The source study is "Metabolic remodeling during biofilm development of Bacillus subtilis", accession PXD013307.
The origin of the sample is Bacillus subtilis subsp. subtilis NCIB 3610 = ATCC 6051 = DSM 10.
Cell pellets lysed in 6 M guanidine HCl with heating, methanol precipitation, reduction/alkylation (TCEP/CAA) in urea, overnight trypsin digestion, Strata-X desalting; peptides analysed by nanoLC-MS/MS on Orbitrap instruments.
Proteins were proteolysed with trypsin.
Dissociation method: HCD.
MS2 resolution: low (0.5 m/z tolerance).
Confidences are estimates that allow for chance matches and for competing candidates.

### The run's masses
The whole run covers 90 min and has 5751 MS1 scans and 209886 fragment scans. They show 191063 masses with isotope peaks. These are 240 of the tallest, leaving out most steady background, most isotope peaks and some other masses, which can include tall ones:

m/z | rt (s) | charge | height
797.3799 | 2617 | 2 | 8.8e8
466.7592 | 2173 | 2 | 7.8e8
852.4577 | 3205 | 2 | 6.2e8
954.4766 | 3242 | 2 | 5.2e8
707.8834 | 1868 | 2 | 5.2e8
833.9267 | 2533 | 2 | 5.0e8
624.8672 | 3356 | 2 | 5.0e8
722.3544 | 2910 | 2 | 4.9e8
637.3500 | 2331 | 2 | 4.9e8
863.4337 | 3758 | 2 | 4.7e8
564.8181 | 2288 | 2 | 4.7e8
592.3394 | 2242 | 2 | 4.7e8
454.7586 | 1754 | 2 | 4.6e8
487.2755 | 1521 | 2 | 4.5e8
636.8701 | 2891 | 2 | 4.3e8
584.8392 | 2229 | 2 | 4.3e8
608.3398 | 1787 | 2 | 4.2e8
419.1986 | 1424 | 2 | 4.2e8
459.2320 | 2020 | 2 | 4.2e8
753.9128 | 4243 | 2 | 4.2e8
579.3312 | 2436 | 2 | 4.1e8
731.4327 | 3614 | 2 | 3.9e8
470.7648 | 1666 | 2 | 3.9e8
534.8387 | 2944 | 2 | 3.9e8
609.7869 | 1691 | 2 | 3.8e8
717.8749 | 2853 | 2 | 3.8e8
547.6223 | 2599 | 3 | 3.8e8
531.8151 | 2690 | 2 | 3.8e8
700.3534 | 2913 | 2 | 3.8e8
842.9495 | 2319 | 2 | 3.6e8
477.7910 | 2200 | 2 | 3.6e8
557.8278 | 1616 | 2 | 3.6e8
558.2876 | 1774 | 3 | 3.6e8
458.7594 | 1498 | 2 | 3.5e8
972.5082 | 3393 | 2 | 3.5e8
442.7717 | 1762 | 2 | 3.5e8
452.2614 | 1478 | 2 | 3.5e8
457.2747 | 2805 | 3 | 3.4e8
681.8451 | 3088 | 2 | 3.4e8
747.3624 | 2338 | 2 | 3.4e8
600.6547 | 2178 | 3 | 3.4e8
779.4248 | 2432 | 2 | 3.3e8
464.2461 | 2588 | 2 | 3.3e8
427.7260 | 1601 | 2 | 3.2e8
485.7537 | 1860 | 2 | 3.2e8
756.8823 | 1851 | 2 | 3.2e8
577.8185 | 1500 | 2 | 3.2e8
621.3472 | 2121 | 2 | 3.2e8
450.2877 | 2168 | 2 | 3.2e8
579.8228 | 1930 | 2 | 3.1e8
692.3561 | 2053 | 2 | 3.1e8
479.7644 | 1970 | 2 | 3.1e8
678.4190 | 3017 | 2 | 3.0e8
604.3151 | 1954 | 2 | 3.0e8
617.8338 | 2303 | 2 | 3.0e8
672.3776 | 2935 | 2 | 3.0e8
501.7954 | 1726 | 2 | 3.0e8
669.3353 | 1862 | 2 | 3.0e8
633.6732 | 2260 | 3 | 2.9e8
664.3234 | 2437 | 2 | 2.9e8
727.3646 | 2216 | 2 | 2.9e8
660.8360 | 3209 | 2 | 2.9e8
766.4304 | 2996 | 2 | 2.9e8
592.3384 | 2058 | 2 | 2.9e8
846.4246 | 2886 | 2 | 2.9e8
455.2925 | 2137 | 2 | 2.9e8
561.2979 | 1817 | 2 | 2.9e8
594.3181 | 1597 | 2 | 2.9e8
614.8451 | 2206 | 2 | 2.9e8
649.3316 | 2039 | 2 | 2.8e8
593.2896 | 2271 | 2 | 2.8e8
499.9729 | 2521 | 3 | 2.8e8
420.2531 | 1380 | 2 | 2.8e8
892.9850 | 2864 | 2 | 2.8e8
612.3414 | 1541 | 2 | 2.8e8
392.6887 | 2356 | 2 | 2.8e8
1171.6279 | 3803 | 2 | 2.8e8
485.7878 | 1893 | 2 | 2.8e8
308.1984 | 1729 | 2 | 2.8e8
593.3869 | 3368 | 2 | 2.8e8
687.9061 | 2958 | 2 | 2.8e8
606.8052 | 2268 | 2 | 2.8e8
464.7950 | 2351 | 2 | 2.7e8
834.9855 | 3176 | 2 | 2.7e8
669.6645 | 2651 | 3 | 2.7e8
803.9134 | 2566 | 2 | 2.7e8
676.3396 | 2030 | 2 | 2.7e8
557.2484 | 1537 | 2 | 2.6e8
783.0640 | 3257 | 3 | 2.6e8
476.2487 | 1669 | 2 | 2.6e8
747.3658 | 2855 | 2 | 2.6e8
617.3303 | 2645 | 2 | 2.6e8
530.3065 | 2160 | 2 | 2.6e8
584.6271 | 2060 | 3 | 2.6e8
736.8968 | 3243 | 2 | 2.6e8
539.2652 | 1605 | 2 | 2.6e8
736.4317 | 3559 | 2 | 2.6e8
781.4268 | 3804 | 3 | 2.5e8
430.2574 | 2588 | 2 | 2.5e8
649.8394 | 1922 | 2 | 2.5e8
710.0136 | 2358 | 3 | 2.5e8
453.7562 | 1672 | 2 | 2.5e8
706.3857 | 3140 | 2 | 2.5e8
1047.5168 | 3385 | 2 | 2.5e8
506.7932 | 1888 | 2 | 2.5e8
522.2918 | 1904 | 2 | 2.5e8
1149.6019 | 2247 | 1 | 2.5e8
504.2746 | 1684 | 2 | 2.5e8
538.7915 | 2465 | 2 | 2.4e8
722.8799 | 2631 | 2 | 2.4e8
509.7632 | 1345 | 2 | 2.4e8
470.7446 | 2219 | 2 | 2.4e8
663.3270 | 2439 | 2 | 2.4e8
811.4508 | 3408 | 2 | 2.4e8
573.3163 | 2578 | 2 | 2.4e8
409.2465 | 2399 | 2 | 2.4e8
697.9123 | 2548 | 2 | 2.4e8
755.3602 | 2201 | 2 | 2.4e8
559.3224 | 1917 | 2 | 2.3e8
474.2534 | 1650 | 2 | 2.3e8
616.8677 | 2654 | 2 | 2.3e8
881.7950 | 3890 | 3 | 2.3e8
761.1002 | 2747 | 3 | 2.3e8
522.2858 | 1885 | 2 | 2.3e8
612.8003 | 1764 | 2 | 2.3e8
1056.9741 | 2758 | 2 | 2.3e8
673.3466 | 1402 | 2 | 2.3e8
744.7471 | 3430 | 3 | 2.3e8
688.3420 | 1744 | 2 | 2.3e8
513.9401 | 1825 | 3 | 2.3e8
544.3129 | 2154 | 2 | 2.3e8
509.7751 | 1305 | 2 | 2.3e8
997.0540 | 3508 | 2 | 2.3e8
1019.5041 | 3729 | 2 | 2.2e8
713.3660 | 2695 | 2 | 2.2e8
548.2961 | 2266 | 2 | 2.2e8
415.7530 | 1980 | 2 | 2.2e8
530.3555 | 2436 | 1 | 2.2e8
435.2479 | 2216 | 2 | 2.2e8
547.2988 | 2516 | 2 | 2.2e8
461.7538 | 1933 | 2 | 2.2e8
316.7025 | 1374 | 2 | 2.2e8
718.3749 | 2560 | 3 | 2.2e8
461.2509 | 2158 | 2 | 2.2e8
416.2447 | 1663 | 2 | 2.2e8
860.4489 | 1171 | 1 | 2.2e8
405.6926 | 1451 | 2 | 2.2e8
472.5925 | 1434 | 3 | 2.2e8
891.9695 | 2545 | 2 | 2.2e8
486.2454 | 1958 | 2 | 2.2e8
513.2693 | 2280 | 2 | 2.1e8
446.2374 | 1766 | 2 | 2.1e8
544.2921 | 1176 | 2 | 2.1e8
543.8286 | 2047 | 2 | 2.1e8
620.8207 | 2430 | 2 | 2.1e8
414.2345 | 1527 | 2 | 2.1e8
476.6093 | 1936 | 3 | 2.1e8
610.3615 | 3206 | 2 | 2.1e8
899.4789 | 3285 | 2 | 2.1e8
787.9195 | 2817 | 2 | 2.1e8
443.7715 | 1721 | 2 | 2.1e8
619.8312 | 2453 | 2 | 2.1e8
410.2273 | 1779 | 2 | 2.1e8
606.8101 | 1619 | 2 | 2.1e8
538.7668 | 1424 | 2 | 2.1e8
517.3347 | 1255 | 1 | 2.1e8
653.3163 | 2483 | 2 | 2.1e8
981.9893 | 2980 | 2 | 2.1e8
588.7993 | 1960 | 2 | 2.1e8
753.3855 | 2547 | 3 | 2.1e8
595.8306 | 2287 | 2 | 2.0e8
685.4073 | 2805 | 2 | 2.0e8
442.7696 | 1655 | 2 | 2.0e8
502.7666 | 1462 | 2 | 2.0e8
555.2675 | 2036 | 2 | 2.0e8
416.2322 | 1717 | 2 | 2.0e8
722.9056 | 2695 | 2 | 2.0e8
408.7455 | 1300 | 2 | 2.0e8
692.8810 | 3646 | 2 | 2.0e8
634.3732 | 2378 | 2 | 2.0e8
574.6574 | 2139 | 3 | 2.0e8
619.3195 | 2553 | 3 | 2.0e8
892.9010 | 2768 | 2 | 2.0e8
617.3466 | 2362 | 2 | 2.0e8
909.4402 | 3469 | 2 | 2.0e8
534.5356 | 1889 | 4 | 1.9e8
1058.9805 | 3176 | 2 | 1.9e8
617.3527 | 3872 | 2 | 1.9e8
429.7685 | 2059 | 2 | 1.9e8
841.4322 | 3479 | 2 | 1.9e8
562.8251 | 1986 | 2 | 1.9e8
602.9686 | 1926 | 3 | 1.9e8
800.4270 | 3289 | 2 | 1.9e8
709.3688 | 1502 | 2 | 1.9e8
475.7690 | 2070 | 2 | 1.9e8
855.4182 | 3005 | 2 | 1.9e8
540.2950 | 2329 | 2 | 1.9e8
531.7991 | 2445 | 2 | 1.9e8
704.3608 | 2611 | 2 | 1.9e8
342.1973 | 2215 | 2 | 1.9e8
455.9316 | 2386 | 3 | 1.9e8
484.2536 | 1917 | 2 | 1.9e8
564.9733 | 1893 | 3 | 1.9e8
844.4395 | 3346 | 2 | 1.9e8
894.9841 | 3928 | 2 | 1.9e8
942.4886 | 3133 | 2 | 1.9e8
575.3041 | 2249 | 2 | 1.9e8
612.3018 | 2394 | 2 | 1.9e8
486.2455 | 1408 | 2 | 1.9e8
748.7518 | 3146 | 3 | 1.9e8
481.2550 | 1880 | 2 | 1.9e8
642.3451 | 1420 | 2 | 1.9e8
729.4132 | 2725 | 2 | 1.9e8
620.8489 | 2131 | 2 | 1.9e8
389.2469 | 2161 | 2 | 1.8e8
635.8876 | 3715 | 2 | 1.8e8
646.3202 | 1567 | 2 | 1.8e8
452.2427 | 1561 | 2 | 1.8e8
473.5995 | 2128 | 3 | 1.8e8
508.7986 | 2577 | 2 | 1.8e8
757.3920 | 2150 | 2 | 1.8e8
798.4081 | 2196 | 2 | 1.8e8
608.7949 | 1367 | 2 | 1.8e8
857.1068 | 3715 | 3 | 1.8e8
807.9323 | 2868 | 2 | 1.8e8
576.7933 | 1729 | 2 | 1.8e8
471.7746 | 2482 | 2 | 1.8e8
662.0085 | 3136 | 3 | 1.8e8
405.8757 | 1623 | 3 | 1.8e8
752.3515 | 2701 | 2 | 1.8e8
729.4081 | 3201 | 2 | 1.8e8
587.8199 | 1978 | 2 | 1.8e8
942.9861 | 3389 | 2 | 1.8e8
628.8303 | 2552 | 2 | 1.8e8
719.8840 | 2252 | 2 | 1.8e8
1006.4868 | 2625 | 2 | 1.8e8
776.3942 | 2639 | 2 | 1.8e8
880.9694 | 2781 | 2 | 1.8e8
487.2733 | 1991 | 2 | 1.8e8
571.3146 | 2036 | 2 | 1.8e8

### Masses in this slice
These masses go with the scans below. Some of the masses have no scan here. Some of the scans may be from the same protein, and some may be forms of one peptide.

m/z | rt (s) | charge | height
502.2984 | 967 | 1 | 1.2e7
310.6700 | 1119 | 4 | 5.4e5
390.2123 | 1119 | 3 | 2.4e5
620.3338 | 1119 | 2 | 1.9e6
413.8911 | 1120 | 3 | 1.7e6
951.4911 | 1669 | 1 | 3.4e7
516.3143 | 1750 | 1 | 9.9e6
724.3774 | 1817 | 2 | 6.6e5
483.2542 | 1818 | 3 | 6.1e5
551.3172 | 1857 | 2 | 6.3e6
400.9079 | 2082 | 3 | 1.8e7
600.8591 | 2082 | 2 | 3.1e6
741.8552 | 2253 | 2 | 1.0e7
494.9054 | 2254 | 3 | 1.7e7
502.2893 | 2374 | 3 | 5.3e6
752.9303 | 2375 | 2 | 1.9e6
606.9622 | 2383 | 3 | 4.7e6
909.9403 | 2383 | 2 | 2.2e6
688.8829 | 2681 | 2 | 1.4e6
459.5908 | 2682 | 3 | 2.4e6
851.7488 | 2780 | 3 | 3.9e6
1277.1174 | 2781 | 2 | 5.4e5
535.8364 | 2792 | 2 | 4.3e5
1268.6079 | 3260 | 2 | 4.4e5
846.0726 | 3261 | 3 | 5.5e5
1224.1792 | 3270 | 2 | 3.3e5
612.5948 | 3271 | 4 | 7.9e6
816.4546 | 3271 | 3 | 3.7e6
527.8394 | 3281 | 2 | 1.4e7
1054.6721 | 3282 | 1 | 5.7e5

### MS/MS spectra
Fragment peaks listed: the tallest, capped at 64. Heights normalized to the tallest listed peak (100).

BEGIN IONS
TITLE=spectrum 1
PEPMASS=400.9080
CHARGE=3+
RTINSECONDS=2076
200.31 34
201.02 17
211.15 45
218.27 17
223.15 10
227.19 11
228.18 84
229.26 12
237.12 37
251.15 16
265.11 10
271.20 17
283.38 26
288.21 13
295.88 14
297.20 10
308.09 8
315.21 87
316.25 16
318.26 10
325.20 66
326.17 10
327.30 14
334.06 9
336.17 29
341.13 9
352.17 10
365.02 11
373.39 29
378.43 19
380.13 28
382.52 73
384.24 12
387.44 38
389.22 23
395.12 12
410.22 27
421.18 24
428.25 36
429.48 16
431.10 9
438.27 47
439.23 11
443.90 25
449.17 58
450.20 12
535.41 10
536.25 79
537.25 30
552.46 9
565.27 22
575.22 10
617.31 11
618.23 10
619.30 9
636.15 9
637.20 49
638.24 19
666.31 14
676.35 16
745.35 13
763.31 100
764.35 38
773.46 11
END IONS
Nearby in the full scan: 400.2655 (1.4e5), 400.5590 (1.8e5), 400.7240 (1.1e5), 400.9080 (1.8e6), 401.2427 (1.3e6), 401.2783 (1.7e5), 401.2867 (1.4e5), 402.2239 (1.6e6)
Assignments: 218.27 y2 +AK, 315.21 y3 +P, 428.25 y4 +L, 565.27 y5 +H, 283.38 y5++, 666.31 y6 +T, 763.31 y7 +P, 382.52 y7++, 552.46 y10++ +INI, 211.15 b2 +PI, 325.20 b3 +N, 438.27 b4 +I, 535.41 b5 +P, 773.46 b7 +TH, 387.44 b7++, 443.90 b8++ +L, 297.20 a3 or y3-H2O, 439.23 b4 13C, 764.35 y7 13C
Suggested sequence: PINIPTHLPAK (confidence 99%)
From: Homoserine O-acetyltransferase (metAA, P54167)

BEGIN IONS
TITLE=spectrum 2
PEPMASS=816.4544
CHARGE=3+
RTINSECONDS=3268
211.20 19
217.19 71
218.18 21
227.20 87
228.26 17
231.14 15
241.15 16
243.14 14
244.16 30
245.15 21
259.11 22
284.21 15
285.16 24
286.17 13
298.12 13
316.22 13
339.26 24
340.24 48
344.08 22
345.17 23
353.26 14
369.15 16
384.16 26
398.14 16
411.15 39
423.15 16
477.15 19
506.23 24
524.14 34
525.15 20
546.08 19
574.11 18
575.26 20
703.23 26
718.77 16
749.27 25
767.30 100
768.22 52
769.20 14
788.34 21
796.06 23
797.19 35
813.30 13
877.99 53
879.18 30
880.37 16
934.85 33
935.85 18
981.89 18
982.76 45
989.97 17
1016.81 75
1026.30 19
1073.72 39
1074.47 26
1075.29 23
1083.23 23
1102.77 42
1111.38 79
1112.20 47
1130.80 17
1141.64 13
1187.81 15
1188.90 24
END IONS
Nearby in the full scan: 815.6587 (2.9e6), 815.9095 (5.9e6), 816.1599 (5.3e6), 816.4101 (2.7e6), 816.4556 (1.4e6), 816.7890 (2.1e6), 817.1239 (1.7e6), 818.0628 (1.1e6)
Assignments: 244.16 y2 +PK, 345.17 y3 +T, 767.30 y7, 384.16 y7++, 813.30 y14++, 981.89 y17++ +PLQ, 1111.38 y20++ +GNS, 227.20 b2 +LL, 284.21 b3 +G, 398.14 b4 +N, 1102.77 b20++, 768.22 y7 13C
Suggested sequence: LLGNSPLQVHFTFLIPSTHTPK (confidence 90%)
From: Homoserine O-acetyltransferase (metAA, P54167)

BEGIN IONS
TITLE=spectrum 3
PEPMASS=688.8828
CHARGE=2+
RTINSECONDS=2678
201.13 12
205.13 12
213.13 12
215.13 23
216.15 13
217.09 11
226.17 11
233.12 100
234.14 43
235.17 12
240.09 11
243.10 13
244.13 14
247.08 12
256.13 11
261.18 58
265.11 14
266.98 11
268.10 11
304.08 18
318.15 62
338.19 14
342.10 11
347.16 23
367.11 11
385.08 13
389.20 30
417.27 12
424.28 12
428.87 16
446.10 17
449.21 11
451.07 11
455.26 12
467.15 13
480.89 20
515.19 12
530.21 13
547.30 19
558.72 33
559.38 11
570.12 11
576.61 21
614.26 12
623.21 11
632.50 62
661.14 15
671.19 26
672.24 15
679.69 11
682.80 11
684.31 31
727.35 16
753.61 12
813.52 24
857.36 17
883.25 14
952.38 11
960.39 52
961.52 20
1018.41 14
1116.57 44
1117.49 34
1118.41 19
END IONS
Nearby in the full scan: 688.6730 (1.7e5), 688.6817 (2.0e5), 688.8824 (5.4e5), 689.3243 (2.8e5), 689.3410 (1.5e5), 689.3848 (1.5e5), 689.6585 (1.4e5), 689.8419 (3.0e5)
Assignments: 234.14 y2 +SK, 347.16 y3 +L, 547.30 y5 +TV, 684.31 y6 +H, 813.52 y7 +E, 960.39 y8 +F, 480.89 y8++, 1116.57 y10 +GV, 558.72 y10++, 632.50 y11++ +F, 261.18 b2 +IF, 318.15 b3 +G, 417.27 b4 +V, 243.10 b2-H2O, 233.12 a2, 389.20 a4, 530.21 y9++ or y5-NH3, 961.52 y8 13C, 1117.49 y10 13C
Suggested sequence: IFGVFEHTVLSK (confidence 99%)
From: Homoserine O-acetyltransferase (metAA, P54167)

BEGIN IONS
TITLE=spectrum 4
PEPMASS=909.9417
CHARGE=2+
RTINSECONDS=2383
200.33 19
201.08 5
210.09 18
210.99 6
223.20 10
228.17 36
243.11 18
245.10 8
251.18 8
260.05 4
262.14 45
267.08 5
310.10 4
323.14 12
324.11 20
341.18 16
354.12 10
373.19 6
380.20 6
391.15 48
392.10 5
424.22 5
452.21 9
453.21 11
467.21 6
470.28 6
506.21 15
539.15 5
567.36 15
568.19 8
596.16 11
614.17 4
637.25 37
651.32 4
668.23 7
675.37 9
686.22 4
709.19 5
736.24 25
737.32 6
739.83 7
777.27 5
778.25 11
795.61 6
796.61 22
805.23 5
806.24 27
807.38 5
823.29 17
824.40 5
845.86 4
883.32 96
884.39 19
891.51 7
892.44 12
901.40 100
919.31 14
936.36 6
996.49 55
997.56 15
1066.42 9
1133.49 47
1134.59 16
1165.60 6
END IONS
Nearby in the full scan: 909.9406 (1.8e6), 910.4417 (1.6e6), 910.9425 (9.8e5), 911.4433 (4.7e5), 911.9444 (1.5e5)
Assignments: 262.14 y2 +SR, 391.15 y3 +E, 506.21 y4 +D, 637.25 y5 +M, 736.24 y6 +V, 883.32 y7 +F, 996.49 y8 +I, 1133.49 y9 +H, 567.36 y9++, 675.37 y11++ +SE, 739.83 y12++ +E, 796.61 y13++ +L, 845.86 y14++ +V, 228.17 b2 +QV, 341.18 b3 +L, 470.28 b4 +E, 686.22 b6 +SE, 823.29 b7 +H, 936.36 b8 +I, 245.10 y2-NH3, 373.19 y3-H2O, 210.09 b2-H2O, 323.14 b3-H2O, 324.11 b3-NH3, 452.21 b4-H2O, 453.21 b4-NH3, 539.15 b5-H2O, 668.23 b6-H2O, 806.24 b7-NH3, 1066.42 b9-NH3, 1165.60 b10-NH3, 392.10 y3 13C, 737.32 y6 13C, 807.38 b7-NH3 13C, 824.40 b7 13C, 884.39 y7 13C, 997.56 y8 13C, 1134.59 y9 13C
Suggested sequence: QVLESEHIFVMDESR (confidence 99%)
From: Homoserine O-acetyltransferase (metAA, P54167)

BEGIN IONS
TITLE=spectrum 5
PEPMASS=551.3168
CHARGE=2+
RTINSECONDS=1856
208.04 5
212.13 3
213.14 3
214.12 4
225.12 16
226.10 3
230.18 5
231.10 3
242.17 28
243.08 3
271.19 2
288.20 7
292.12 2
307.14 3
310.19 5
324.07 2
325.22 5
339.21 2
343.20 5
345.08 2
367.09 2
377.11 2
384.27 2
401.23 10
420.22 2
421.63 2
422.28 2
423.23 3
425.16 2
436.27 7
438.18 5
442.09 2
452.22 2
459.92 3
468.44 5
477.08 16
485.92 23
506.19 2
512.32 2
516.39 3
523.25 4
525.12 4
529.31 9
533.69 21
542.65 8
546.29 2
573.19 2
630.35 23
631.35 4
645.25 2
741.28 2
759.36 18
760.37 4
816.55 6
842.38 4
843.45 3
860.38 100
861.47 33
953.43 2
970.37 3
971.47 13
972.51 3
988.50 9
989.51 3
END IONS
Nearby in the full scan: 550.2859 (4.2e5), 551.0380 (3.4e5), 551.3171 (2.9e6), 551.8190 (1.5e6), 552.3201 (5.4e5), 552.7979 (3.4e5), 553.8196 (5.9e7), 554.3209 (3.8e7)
Assignments: 288.20 y2 +LR, 401.23 y3 +L, 529.31 y4 +Q, 630.35 y5 +T, 759.36 y6 +E, 860.38 y7 +T, 988.50 y8 +Q, 242.17 b2 +IQ, 343.20 b3 +T, 573.19 b5 +ET, 271.19 y2-NH3, 384.27 y3-NH3, 512.32 y4-NH3, 842.38 y7-H2O, 971.47 y8-NH3, 485.92 y8-H2O++, 225.12 b2-NH3, 325.22 b3-H2O, 214.12 a2, 631.35 y5 13C, 760.37 y6 13C, 861.47 y7 13C, 972.51 y8-NH3 13C, 989.51 y8 13C
Suggested sequence: IQTETQLLR (confidence 99%)
From: Homoserine O-acetyltransferase (metAA, P54167)

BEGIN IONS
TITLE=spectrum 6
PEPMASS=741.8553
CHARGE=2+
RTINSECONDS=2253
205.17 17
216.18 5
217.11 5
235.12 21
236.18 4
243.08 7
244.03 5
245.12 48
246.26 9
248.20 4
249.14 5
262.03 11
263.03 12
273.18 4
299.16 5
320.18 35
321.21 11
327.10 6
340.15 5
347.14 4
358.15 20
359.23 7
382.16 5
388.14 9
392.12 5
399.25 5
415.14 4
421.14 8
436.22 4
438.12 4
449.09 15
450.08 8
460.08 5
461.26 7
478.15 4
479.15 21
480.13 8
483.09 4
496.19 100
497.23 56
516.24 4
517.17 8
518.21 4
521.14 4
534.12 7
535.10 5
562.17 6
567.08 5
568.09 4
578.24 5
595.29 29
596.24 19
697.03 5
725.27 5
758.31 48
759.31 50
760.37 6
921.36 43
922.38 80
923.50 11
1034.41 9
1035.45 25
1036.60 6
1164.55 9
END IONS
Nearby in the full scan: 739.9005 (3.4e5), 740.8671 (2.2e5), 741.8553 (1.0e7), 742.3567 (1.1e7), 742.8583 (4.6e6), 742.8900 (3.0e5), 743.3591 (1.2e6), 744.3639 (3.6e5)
Assignments: 262.03 y2 +SR, 399.25 y3 +H, 496.19 y4 +P, 595.29 y5 +V, 758.31 y6 +Y, 921.36 y7 +Y, 461.26 y7++, 1034.41 y8 +L, 205.17 b2 +GF, 320.18 b3 +D, 449.09 b4 +E, 562.17 b5 +L, 725.27 b6 +Y, 382.16 y3-NH3, 478.15 y4-H2O, 479.15 y4-NH3, 578.24 y5-NH3, 421.14 a4, 534.12 a5, 480.13 y4-NH3 13C
Suggested sequence: GFDELYYVPHSR (confidence 99%)
From: Homoserine O-acetyltransferase (metAA, P54167)

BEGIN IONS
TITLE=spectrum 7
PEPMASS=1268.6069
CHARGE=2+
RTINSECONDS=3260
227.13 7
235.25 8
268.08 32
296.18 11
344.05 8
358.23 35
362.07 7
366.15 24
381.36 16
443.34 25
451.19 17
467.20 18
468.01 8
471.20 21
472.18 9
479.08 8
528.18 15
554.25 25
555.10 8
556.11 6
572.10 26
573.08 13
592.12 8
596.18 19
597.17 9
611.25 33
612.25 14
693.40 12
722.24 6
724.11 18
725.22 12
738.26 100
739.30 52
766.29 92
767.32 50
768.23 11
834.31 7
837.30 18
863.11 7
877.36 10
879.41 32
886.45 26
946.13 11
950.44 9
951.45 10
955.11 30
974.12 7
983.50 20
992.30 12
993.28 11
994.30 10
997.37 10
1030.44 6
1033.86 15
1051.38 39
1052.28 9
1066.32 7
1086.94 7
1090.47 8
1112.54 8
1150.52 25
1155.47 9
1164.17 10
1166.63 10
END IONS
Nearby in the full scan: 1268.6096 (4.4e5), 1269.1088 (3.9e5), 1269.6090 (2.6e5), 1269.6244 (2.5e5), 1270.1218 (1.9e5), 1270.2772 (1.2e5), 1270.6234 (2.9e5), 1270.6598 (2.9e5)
Assignments: 467.20 y3 +YER, 596.18 y4 +E, 724.11 y5 +Q, 837.30 y6 +L, 950.44 y7 +L, 1051.38 y8 +T, 358.23 b3 +(-17.03)-QVF, 471.20 b4 +L, 572.10 b5 +T, 766.29 b7 +GH, 863.11 b8 +P, 992.30 b9 +E, 1155.47 b10 +Y, 554.25 b5-H2O, 611.25 b6-H2O, 738.26 a7, 573.08 b5 13C, 597.17 y4 13C, 767.32 b7 13C, 1052.28 y8 13C
Suggested sequence: (-17.03)-QVFLTGHPEYDTNTLLQEYER (confidence 99%)
From: Homoserine O-acetyltransferase (metAA, P54167)

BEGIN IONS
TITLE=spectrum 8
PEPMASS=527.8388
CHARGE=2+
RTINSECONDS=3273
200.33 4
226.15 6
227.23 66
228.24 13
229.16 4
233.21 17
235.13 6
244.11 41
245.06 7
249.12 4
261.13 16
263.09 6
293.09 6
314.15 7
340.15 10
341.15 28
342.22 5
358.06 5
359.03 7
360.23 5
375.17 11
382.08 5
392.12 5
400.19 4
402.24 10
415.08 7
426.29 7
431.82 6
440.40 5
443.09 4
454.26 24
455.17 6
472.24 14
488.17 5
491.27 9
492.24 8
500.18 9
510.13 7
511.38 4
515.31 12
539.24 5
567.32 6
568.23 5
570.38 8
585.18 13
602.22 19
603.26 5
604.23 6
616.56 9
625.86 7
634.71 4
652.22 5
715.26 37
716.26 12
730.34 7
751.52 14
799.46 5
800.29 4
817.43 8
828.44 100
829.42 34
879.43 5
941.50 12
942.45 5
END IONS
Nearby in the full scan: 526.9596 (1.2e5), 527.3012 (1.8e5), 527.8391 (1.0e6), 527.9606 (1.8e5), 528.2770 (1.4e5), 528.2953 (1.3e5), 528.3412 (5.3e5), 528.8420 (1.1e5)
Assignments: 244.11 y2 +PK, 375.17 y3 +M, 488.17 y4 +L, 602.22 y5 +N, 715.26 y6 +L, 828.44 y7 +I, 941.50 y8 +I, 227.23 b2 +II, 340.15 b3 +I, 567.32 b5 +LN, 226.15 y2-H2O, 585.18 y5-NH3, 603.26 y5 13C, 716.26 y6 13C, 829.42 y7 13C, 942.45 y8 13C
Suggested sequence: IIILNLMPK (confidence 99%)
From: Homoserine O-acetyltransferase (metAA, P54167)

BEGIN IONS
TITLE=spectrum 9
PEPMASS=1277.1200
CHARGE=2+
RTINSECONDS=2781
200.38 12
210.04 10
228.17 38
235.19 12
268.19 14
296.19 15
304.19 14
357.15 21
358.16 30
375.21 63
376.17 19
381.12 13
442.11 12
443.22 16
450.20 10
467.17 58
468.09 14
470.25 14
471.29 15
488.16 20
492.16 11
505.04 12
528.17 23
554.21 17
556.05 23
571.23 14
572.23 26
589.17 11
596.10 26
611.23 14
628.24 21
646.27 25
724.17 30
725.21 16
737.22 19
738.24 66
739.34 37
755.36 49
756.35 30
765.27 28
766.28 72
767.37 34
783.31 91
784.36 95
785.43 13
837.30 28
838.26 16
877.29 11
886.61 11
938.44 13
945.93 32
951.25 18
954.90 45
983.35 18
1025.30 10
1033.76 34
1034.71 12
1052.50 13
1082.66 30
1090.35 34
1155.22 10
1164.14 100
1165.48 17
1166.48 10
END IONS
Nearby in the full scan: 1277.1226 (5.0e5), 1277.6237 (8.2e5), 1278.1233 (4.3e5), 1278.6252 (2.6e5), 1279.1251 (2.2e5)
Relative to scan 7, the neutral mass is about 17.03 Da heavier. Shared peaks include that scan's y3, y4, y5 and y6. Moved by the same mass: that scan's b3 to 375.21, b4 to 488.16, b5 to 589.17, b7 to 783.31.
Assignments: 304.19 y2 +ER, 467.17 y3 +Y, 596.10 y4 +E, 724.17 y5 +Q, 837.30 y6 +L, 1165.48 y9 +NTL, 954.90 y15++, 1033.76 y17++ +TG, 1090.35 y18++ +L, 228.17 b2 +QV, 375.21 b3 +F, 488.16 b4 +L, 589.17 b5 +T, 646.27 b6 +G, 783.31 b7 +H, 450.20 y3-NH3, 210.04 b2-H2O, 357.15 b3-H2O, 358.16 b3-NH3, 470.25 b4-H2O, 471.29 b4-NH3, 571.23 b5-H2O, 572.23 b5-NH3, 628.24 b6-H2O, 765.27 b7-H2O, 766.28 b7-NH3, 755.36 a7, 376.17 b3 13C, 468.09 y3 13C, 725.21 y5 13C, 767.37 b7-NH3 13C, 838.26 y6 13C, 1166.48 y9 13C
Suggested sequence: QVFLTGHPEYDTNTLLQEYER (confidence 99%)
From: Homoserine O-acetyltransferase (metAA, P54167)

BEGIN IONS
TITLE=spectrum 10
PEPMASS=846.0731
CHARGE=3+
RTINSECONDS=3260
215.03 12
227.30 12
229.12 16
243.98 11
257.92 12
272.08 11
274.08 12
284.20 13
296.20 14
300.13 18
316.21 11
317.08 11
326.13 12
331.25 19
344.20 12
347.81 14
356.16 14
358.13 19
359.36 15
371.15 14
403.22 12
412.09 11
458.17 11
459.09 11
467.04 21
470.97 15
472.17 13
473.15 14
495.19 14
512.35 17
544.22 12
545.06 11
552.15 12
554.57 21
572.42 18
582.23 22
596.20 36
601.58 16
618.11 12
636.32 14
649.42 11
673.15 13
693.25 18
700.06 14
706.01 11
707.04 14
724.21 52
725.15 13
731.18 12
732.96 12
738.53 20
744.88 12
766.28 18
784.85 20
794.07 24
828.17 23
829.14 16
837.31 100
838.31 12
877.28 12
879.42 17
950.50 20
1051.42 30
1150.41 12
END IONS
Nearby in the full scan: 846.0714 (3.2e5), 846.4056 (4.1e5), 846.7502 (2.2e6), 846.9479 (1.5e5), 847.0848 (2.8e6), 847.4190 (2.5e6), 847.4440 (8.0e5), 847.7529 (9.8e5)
Same neutral mass as scan 7, in a different charge state and at about the same time. Shared peaks include scan 7's b3, b7, y3, y4, y5, y6, y7 and y8.
Assignments: 467.04 y3 +YER, 596.20 y4 +E, 724.21 y5 +Q, 837.31 y6 +L, 950.50 y7 +L, 1051.42 y8 +T, 358.13 b3 +(-17.03)-QVF, 766.28 b7, 794.07 b14++, 544.22 a5, 725.15 y5 13C, 838.31 y6 13C
Suggested sequence: (-17.03)-QVFLTGHPEYDTNTLLQEYER (confidence 99%)
From: Homoserine O-acetyltransferase (metAA, P54167)

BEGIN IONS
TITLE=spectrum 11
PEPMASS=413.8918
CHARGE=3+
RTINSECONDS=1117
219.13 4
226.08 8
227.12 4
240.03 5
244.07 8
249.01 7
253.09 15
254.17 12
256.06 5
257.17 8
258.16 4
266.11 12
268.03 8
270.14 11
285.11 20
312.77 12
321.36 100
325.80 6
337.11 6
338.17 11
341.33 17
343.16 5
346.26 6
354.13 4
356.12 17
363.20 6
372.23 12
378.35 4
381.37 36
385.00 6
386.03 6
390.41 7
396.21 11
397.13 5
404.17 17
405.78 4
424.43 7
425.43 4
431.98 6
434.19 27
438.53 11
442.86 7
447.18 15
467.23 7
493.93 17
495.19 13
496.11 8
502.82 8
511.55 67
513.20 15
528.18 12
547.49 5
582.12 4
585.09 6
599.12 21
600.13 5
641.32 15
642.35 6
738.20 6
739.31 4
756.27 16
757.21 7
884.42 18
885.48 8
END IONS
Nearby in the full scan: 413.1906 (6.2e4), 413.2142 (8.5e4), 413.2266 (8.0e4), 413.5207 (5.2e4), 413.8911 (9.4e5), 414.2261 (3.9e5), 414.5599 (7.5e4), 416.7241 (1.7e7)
Assignments: 372.23 y3 +PQK, 528.18 y4 +R, 641.32 y5 +I, 321.36 y5++, 756.27 y6 +D, 253.09 y6+++, 884.42 y7 +Q, 442.86 y7++, 511.55 y8++ +H, 341.33 y8+++, 219.13 b2 +AF, 356.12 b3 +H, 599.12 b5 +QD, 257.17 y2-H2O, 354.13 y3-H2O, 338.17 b3-H2O, 467.23 b4-NH3, 600.13 b5 13C, 642.35 y5 13C, 757.21 y6 13C, 885.48 y7 13C
Suggested sequence: AFHQDIRPQK (confidence 99%)
From: Homoserine O-acetyltransferase (metAA, P54167)

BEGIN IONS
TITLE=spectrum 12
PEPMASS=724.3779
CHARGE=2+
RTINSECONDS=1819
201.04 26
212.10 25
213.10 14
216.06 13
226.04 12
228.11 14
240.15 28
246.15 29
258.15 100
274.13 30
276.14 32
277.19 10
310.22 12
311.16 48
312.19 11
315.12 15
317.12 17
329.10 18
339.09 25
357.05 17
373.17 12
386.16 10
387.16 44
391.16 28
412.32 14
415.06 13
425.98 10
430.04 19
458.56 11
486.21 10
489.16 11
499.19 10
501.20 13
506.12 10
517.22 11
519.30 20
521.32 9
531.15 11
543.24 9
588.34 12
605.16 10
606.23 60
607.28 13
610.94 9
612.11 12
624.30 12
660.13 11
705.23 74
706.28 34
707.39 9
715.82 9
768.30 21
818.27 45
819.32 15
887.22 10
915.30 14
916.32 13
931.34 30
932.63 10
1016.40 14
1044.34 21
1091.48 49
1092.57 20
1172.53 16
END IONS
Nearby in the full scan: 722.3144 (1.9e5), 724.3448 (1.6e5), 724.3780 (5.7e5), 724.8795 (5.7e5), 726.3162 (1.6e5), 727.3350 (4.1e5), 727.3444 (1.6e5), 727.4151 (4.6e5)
Assignments: 276.14 y2 +EK, 391.16 y3 +D, 519.30 y4 +K, 606.23 y5 +S, 705.23 y6 +V, 818.27 y7 +I, 931.34 y8 +L, 1091.48 y9 +C(+57.02), 624.30 y11++ +GV, 201.04 b2 +EA, 258.15 b3 +G, 357.05 b4 +V, 517.22 b5 +C(+57.02), 1172.53 b11, 373.17 y3-H2O, 501.20 y4-H2O, 240.15 b3-H2O, 339.09 b4-H2O, 499.19 b5-H2O, 329.10 a4, 489.16 a5, 607.28 y5 13C, 706.28 y6 13C, 819.32 y7 13C, 1092.57 y9 13C
Suggested sequence: EAGVC(+57.02)LIVSKDEK (confidence 99%)
From: Homoserine O-acetyltransferase (metAA, P54167)

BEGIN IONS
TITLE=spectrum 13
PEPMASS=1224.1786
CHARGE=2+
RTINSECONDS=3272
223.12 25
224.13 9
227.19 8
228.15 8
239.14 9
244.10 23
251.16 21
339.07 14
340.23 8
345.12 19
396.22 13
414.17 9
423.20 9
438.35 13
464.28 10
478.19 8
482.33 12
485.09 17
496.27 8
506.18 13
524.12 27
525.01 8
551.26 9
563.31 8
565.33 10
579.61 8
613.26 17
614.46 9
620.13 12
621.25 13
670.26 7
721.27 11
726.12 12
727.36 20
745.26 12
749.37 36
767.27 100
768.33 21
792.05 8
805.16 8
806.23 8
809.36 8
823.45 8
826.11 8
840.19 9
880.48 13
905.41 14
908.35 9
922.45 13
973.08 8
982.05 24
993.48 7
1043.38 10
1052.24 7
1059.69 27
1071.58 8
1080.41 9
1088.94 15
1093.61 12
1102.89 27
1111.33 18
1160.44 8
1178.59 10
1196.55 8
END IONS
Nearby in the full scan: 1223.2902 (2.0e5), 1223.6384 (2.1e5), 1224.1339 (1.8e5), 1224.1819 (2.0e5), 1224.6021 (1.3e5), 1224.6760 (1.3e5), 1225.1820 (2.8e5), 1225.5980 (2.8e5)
The same neutral mass as scan 2, at another charge and at about the same time. The peaks in common include that scan's b2, y2, y3, y7, y17++ and y20++.
Assignments: 244.10 y2 +PK, 345.12 y3 +T, 482.33 y4 +H, 670.26 y6 +ST, 767.27 y7 +P, 880.48 y8 +I, 993.48 y9 +L, 621.25 y11++ +TF, 982.05 y17++, 1111.33 y20++ +GNS, 227.19 b2 +LL, 485.09 b5 +GNS, 823.45 b8 +PLQ, 922.45 b9 +V, 1059.69 b10 +H, 1052.24 b19++, 464.28 y4-H2O, 749.37 y7-H2O, 905.41 b9-NH3, 565.33 b6-NH3 or y5-H2O, 768.33 y7 13C
Suggested sequence: LLGNSPLQVHFTFLIPSTHTPK (confidence 99%)
From: Homoserine O-acetyltransferase (metAA, P54167)

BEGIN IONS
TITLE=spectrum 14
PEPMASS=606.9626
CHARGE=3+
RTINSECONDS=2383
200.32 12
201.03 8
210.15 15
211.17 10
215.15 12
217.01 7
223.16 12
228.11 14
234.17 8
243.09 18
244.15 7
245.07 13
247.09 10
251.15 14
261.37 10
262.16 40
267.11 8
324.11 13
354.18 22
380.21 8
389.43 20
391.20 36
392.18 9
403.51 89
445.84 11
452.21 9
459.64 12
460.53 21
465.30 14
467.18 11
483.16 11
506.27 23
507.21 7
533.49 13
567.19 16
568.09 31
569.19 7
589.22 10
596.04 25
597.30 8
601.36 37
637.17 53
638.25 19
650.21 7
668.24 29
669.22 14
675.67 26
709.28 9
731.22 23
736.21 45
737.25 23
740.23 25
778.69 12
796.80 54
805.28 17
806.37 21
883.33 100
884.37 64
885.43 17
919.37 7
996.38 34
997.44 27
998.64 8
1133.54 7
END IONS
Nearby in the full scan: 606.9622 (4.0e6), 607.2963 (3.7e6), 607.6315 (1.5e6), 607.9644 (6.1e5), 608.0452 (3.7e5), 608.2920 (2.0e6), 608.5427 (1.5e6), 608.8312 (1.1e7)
Same neutral mass as scan 4, in a different charge state and at about the same time. Shared peaks include that scan's y6, y7, y8, y9, y9++, y11++, y12++ and y13++.
Assignments: 262.16 y2 +SR, 391.20 y3 +E, 506.27 y4 +D, 637.17 y5 +M, 736.21 y6 +V, 883.33 y7 +F, 996.38 y8 +I, 1133.54 y9 +H, 567.19 y9++, 675.67 y11++ +SE, 740.23 y12++ +E, 796.80 y13++ +L, 228.11 b2 +QV, 245.07 y2-NH3, 210.15 b2-H2O, 324.11 b3-NH3, 452.21 b4-H2O, 668.24 b6-H2O, 805.28 b7-H2O, 919.37 b8-NH3, 459.64 b8-H2O++, 392.18 y3 13C, 507.21 y4 13C, 638.25 y5 13C, 669.22 b6-H2O 13C, 737.25 y6 13C, 884.37 y7 13C, 997.44 y8 13C
Suggested sequence: QVLESEHIFVMDESR (confidence 99%)
From: Homoserine O-acetyltransferase (metAA, P54167)

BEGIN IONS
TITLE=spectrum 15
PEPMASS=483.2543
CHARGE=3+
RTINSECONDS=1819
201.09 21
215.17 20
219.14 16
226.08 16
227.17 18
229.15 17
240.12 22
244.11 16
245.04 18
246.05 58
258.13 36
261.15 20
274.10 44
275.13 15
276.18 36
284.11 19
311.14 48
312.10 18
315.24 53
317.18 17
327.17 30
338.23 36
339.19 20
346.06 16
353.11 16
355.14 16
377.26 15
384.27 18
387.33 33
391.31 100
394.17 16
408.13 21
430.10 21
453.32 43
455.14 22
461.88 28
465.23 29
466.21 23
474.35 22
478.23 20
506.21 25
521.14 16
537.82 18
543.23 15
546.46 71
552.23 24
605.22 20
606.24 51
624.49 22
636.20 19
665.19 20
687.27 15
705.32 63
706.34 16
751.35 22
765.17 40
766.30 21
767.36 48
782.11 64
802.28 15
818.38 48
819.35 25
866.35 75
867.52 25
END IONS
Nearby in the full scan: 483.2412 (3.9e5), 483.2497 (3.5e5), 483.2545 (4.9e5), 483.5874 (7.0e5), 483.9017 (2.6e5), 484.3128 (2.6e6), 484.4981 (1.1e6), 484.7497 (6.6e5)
Same neutral mass as scan 12, at another charge and at about the same time. Shared peaks include that scan's b2, b3, y2, y3, y5, y6, y7 and y11++.
Assignments: 276.18 y2 +EK, 391.31 y3 +D, 606.24 y5 +SK, 705.32 y6 +V, 353.11 y6++, 818.38 y7 +I, 311.14 y8+++ +L, 546.46 y9++ +C(+57.02), 624.49 y11++ +GV, 201.09 b2 +EA, 258.13 b3 +G, 465.23 b9++, 240.12 b3-H2O, 706.34 y6 13C, 819.35 y7 13C
Suggested sequence: EAGVC(+57.02)LIVSKDEK (confidence 99%)
From: Homoserine O-acetyltransferase (metAA, P54167)

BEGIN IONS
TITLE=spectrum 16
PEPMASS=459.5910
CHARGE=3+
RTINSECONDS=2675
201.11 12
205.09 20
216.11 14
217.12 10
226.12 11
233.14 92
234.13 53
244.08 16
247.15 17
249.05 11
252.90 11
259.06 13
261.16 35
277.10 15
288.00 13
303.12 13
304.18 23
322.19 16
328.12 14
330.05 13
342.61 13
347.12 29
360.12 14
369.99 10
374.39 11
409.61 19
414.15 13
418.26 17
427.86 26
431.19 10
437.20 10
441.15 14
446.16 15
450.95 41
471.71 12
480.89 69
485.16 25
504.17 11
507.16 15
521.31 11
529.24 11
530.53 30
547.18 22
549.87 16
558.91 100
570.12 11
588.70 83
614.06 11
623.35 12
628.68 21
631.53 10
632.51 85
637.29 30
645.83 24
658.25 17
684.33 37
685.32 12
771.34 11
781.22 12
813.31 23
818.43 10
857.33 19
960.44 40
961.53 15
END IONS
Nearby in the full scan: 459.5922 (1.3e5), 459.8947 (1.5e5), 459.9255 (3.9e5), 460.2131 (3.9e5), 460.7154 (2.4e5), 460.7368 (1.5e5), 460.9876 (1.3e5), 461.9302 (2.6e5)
The same neutral mass as scan 3, at another charge and at about the same time. The peaks in common include that scan's y3, y5, y6, y7, y8, y8++, y10++ and y11++.
Assignments: 347.12 y3 +LSK, 446.16 y4 +V, 547.18 y5 +T, 684.33 y6 +H, 342.61 y6++, 813.31 y7 +E, 960.44 y8 +F, 480.89 y8++, 530.53 y9++ +V, 558.91 y10++ +G, 632.51 y11++ +F, 261.16 b2 +IF, 216.11 y2-H2O, 529.24 y5-H2O, 233.14 a2, 685.32 y6 13C, 961.53 y8 13C
Suggested sequence: IFGVFEHTVLSK (confidence 99%)
From: Homoserine O-acetyltransferase (metAA, P54167)

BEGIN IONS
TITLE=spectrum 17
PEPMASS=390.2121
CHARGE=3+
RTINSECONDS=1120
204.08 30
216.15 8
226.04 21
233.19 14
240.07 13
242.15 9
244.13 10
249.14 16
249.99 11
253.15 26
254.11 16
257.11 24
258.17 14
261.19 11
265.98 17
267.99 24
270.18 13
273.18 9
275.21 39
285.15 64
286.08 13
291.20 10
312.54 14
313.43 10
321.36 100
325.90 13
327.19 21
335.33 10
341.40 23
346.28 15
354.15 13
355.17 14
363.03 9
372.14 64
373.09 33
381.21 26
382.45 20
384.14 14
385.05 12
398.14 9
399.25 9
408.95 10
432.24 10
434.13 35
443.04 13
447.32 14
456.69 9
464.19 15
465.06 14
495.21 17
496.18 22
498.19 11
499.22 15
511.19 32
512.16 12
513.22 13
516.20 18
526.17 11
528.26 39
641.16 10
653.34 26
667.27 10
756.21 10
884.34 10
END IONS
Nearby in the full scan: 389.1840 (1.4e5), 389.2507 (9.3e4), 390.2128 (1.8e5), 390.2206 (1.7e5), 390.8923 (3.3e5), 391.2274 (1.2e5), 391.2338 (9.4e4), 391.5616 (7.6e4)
Compared with scan 11, the neutral mass is about 71.04 Da lighter. The two peak together, so the shorter may have broken off the longer in the ion source. Recurring here: that scan's y3, y7++ and y8++. Shifted by that mass: that scan's b3 to 285.15 (b2 here).
Assignments: 275.21 y2 +QK, 372.14 y3 +P, 443.04 y7++, 511.19 y8++ +H, 285.15 b2 +FH, 399.25 b6++, 355.17 y3-NH3, 321.36 y5++ or b5++, 528.26 b4 or y4
Suggested sequence: FHQDIRPQK (confidence 99%)
From: Homoserine O-acetyltransferase (metAA, P54167)

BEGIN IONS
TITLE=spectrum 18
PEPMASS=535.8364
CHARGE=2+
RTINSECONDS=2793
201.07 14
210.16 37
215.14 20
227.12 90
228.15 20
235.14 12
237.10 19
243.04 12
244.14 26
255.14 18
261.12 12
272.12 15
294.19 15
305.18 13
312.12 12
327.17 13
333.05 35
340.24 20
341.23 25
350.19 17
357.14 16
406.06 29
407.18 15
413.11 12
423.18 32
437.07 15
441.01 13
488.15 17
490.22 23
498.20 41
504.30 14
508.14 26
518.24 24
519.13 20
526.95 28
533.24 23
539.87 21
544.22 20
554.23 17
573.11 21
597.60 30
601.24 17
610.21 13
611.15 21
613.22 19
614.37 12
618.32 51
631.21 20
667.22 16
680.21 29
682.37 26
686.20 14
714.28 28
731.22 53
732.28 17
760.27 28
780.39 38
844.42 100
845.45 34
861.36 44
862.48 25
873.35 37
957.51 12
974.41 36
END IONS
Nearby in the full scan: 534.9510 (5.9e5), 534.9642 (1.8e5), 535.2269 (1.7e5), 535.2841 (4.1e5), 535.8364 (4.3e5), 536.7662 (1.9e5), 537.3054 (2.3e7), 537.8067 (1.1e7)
Relative to scan 8, the neutral mass is about 16.00 Da heavier. Shared peaks include scan 8's b2, b3 and y2. Shifted by that mass: that scan's y4 to 504.30, y5 to 618.32, y6 to 731.22, y7 to 844.42, y8 to 957.51.
Assignments: 244.14 y2 +PK, 504.30 y4 +LM(+15.99), 618.32 y5 +N, 731.22 y6 +L, 844.42 y7 +I, 423.18 y7++, 957.51 y8 +I, 227.12 b2 +II, 340.24 b3 +I, 601.24 y5-NH3, 714.28 y6-NH3, 312.12 a3, 526.95 precursor-H2O++, 732.28 y6 13C, 845.45 y7 13C
Suggested sequence: IIILNLM(+15.99)PK (confidence 99%)
From: Homoserine O-acetyltransferase (metAA, P54167)

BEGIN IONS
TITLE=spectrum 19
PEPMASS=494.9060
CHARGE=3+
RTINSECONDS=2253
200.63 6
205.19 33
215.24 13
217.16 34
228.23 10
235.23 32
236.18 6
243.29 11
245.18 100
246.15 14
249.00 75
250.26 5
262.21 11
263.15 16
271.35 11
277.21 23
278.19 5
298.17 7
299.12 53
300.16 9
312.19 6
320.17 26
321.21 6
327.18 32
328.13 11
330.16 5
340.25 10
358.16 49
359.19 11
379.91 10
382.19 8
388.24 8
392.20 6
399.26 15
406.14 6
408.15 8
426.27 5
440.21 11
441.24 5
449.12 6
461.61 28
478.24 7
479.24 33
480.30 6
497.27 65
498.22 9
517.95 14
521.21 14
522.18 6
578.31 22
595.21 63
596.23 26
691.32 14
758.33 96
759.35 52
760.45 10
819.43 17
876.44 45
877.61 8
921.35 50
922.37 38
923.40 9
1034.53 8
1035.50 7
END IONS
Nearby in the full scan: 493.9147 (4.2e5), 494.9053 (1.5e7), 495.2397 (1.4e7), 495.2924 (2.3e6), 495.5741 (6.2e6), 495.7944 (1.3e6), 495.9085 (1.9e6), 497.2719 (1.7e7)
The same neutral mass as scan 6, at another charge and at about the same time. Shared peaks include that scan's b4, y2, y3, y5, y6, y7, y7++ and y8.
Assignments: 262.21 y2 +SR, 399.26 y3 +H, 595.21 y5 +VP, 298.17 y5++, 758.33 y6 +Y, 379.91 y6++, 921.35 y7 +Y, 461.61 y7++, 1034.53 y8 +L, 517.95 y8++, 205.19 b2 +GF, 320.17 b3 +D, 449.12 b4 +E, 382.19 y3-NH3, 478.24 y4-H2O, 578.31 y5-NH3, 596.23 y5 13C, 759.35 y6 13C
Suggested sequence: GFDELYYVPHSR (confidence 99%)
From: Homoserine O-acetyltransferase (metAA, P54167)

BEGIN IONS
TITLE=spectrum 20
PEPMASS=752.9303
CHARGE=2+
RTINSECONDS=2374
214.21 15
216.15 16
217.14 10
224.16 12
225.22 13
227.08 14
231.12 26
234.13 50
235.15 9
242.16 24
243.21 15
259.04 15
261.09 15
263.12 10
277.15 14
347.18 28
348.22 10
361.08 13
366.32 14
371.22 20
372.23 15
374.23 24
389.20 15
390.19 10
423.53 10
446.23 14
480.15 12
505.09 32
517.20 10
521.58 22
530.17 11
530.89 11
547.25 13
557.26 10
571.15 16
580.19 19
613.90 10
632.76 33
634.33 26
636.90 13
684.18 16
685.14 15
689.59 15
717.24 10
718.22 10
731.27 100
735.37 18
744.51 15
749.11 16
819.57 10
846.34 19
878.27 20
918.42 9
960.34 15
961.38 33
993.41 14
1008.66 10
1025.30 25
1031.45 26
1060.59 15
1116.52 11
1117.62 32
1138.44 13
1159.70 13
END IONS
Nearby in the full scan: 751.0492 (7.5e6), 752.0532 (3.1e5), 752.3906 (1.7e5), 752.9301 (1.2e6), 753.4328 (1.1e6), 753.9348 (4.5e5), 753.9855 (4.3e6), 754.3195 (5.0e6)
Relative to scan 16, this peptide measures about 128.09 Da heavier. Recurring here: that scan's y3, y5, y6, y8 and y11++. Shifted by that mass: scan 16's b2 to 389.20 (b3 here).
Assignments: 234.13 y2 +SK, 347.18 y3 +L, 547.25 y5 +TV, 684.18 y6 +H, 960.34 y8 +FE, 1116.52 y10 +GV, 632.76 y11++ +F, 242.16 b2 +KI, 389.20 b3 +F, 216.15 y2-H2O, 224.16 b2-H2O, 225.22 b2-NH3, 371.22 b3-H2O, 214.21 a2, 361.08 a3, 446.23 y4 or b4
Suggested sequence: KIFGVFEHTVLSK (confidence 99%)
From: Homoserine O-acetyltransferase (metAA, P54167)

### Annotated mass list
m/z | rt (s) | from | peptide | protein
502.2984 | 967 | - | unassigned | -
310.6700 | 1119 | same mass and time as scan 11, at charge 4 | AFHQDIRPQK | metAA
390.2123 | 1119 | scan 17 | FHQDIRPQK | metAA
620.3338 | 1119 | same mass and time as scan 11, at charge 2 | AFHQDIRPQK | metAA
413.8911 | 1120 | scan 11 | AFHQDIRPQK | metAA
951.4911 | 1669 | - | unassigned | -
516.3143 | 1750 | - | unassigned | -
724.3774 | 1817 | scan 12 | EAGVC(+57.02)LIVSKDEK | metAA
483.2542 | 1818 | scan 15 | EAGVC(+57.02)LIVSKDEK | metAA
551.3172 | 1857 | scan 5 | IQTETQLLR | metAA
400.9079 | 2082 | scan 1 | PINIPTHLPAK | metAA
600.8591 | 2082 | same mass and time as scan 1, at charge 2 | PINIPTHLPAK | metAA
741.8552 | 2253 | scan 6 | GFDELYYVPHSR | metAA
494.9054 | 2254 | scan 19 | GFDELYYVPHSR | metAA
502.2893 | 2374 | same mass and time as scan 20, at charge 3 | KIFGVFEHTVLSK | metAA
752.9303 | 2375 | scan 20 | KIFGVFEHTVLSK | metAA
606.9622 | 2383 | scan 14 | QVLESEHIFVMDESR | metAA
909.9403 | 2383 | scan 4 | QVLESEHIFVMDESR | metAA
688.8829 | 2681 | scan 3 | IFGVFEHTVLSK | metAA
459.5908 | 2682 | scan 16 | IFGVFEHTVLSK | metAA
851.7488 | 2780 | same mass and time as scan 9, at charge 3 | QVFLTGHPEYDTNTLLQEYER | metAA
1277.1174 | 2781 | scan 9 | QVFLTGHPEYDTNTLLQEYER | metAA
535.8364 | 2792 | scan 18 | IIILNLM(+15.99)PK | metAA
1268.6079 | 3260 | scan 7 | (-17.03)-QVFLTGHPEYDTNTLLQEYER | metAA
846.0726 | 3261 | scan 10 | (-17.03)-QVFLTGHPEYDTNTLLQEYER | metAA
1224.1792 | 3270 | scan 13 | LLGNSPLQVHFTFLIPSTHTPK | metAA
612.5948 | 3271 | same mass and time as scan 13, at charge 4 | LLGNSPLQVHFTFLIPSTHTPK | metAA
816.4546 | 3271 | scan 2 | LLGNSPLQVHFTFLIPSTHTPK | metAA
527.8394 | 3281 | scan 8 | IIILNLMPK | metAA
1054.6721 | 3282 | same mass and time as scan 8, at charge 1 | IIILNLMPK | metAA

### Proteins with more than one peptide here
- Scans 1, 2, 3, 4, 5, 6, 7, 8, 9, 10, 11, 12, 13, 14, 15, 16, 17, 18, 19 and 20: 12 peptides of Homoserine O-acetyltransferase (metAA, P54167). These scans cover residues 2-46, 48-78, 163-175, 182-193 and 216-249 of its 301 residues.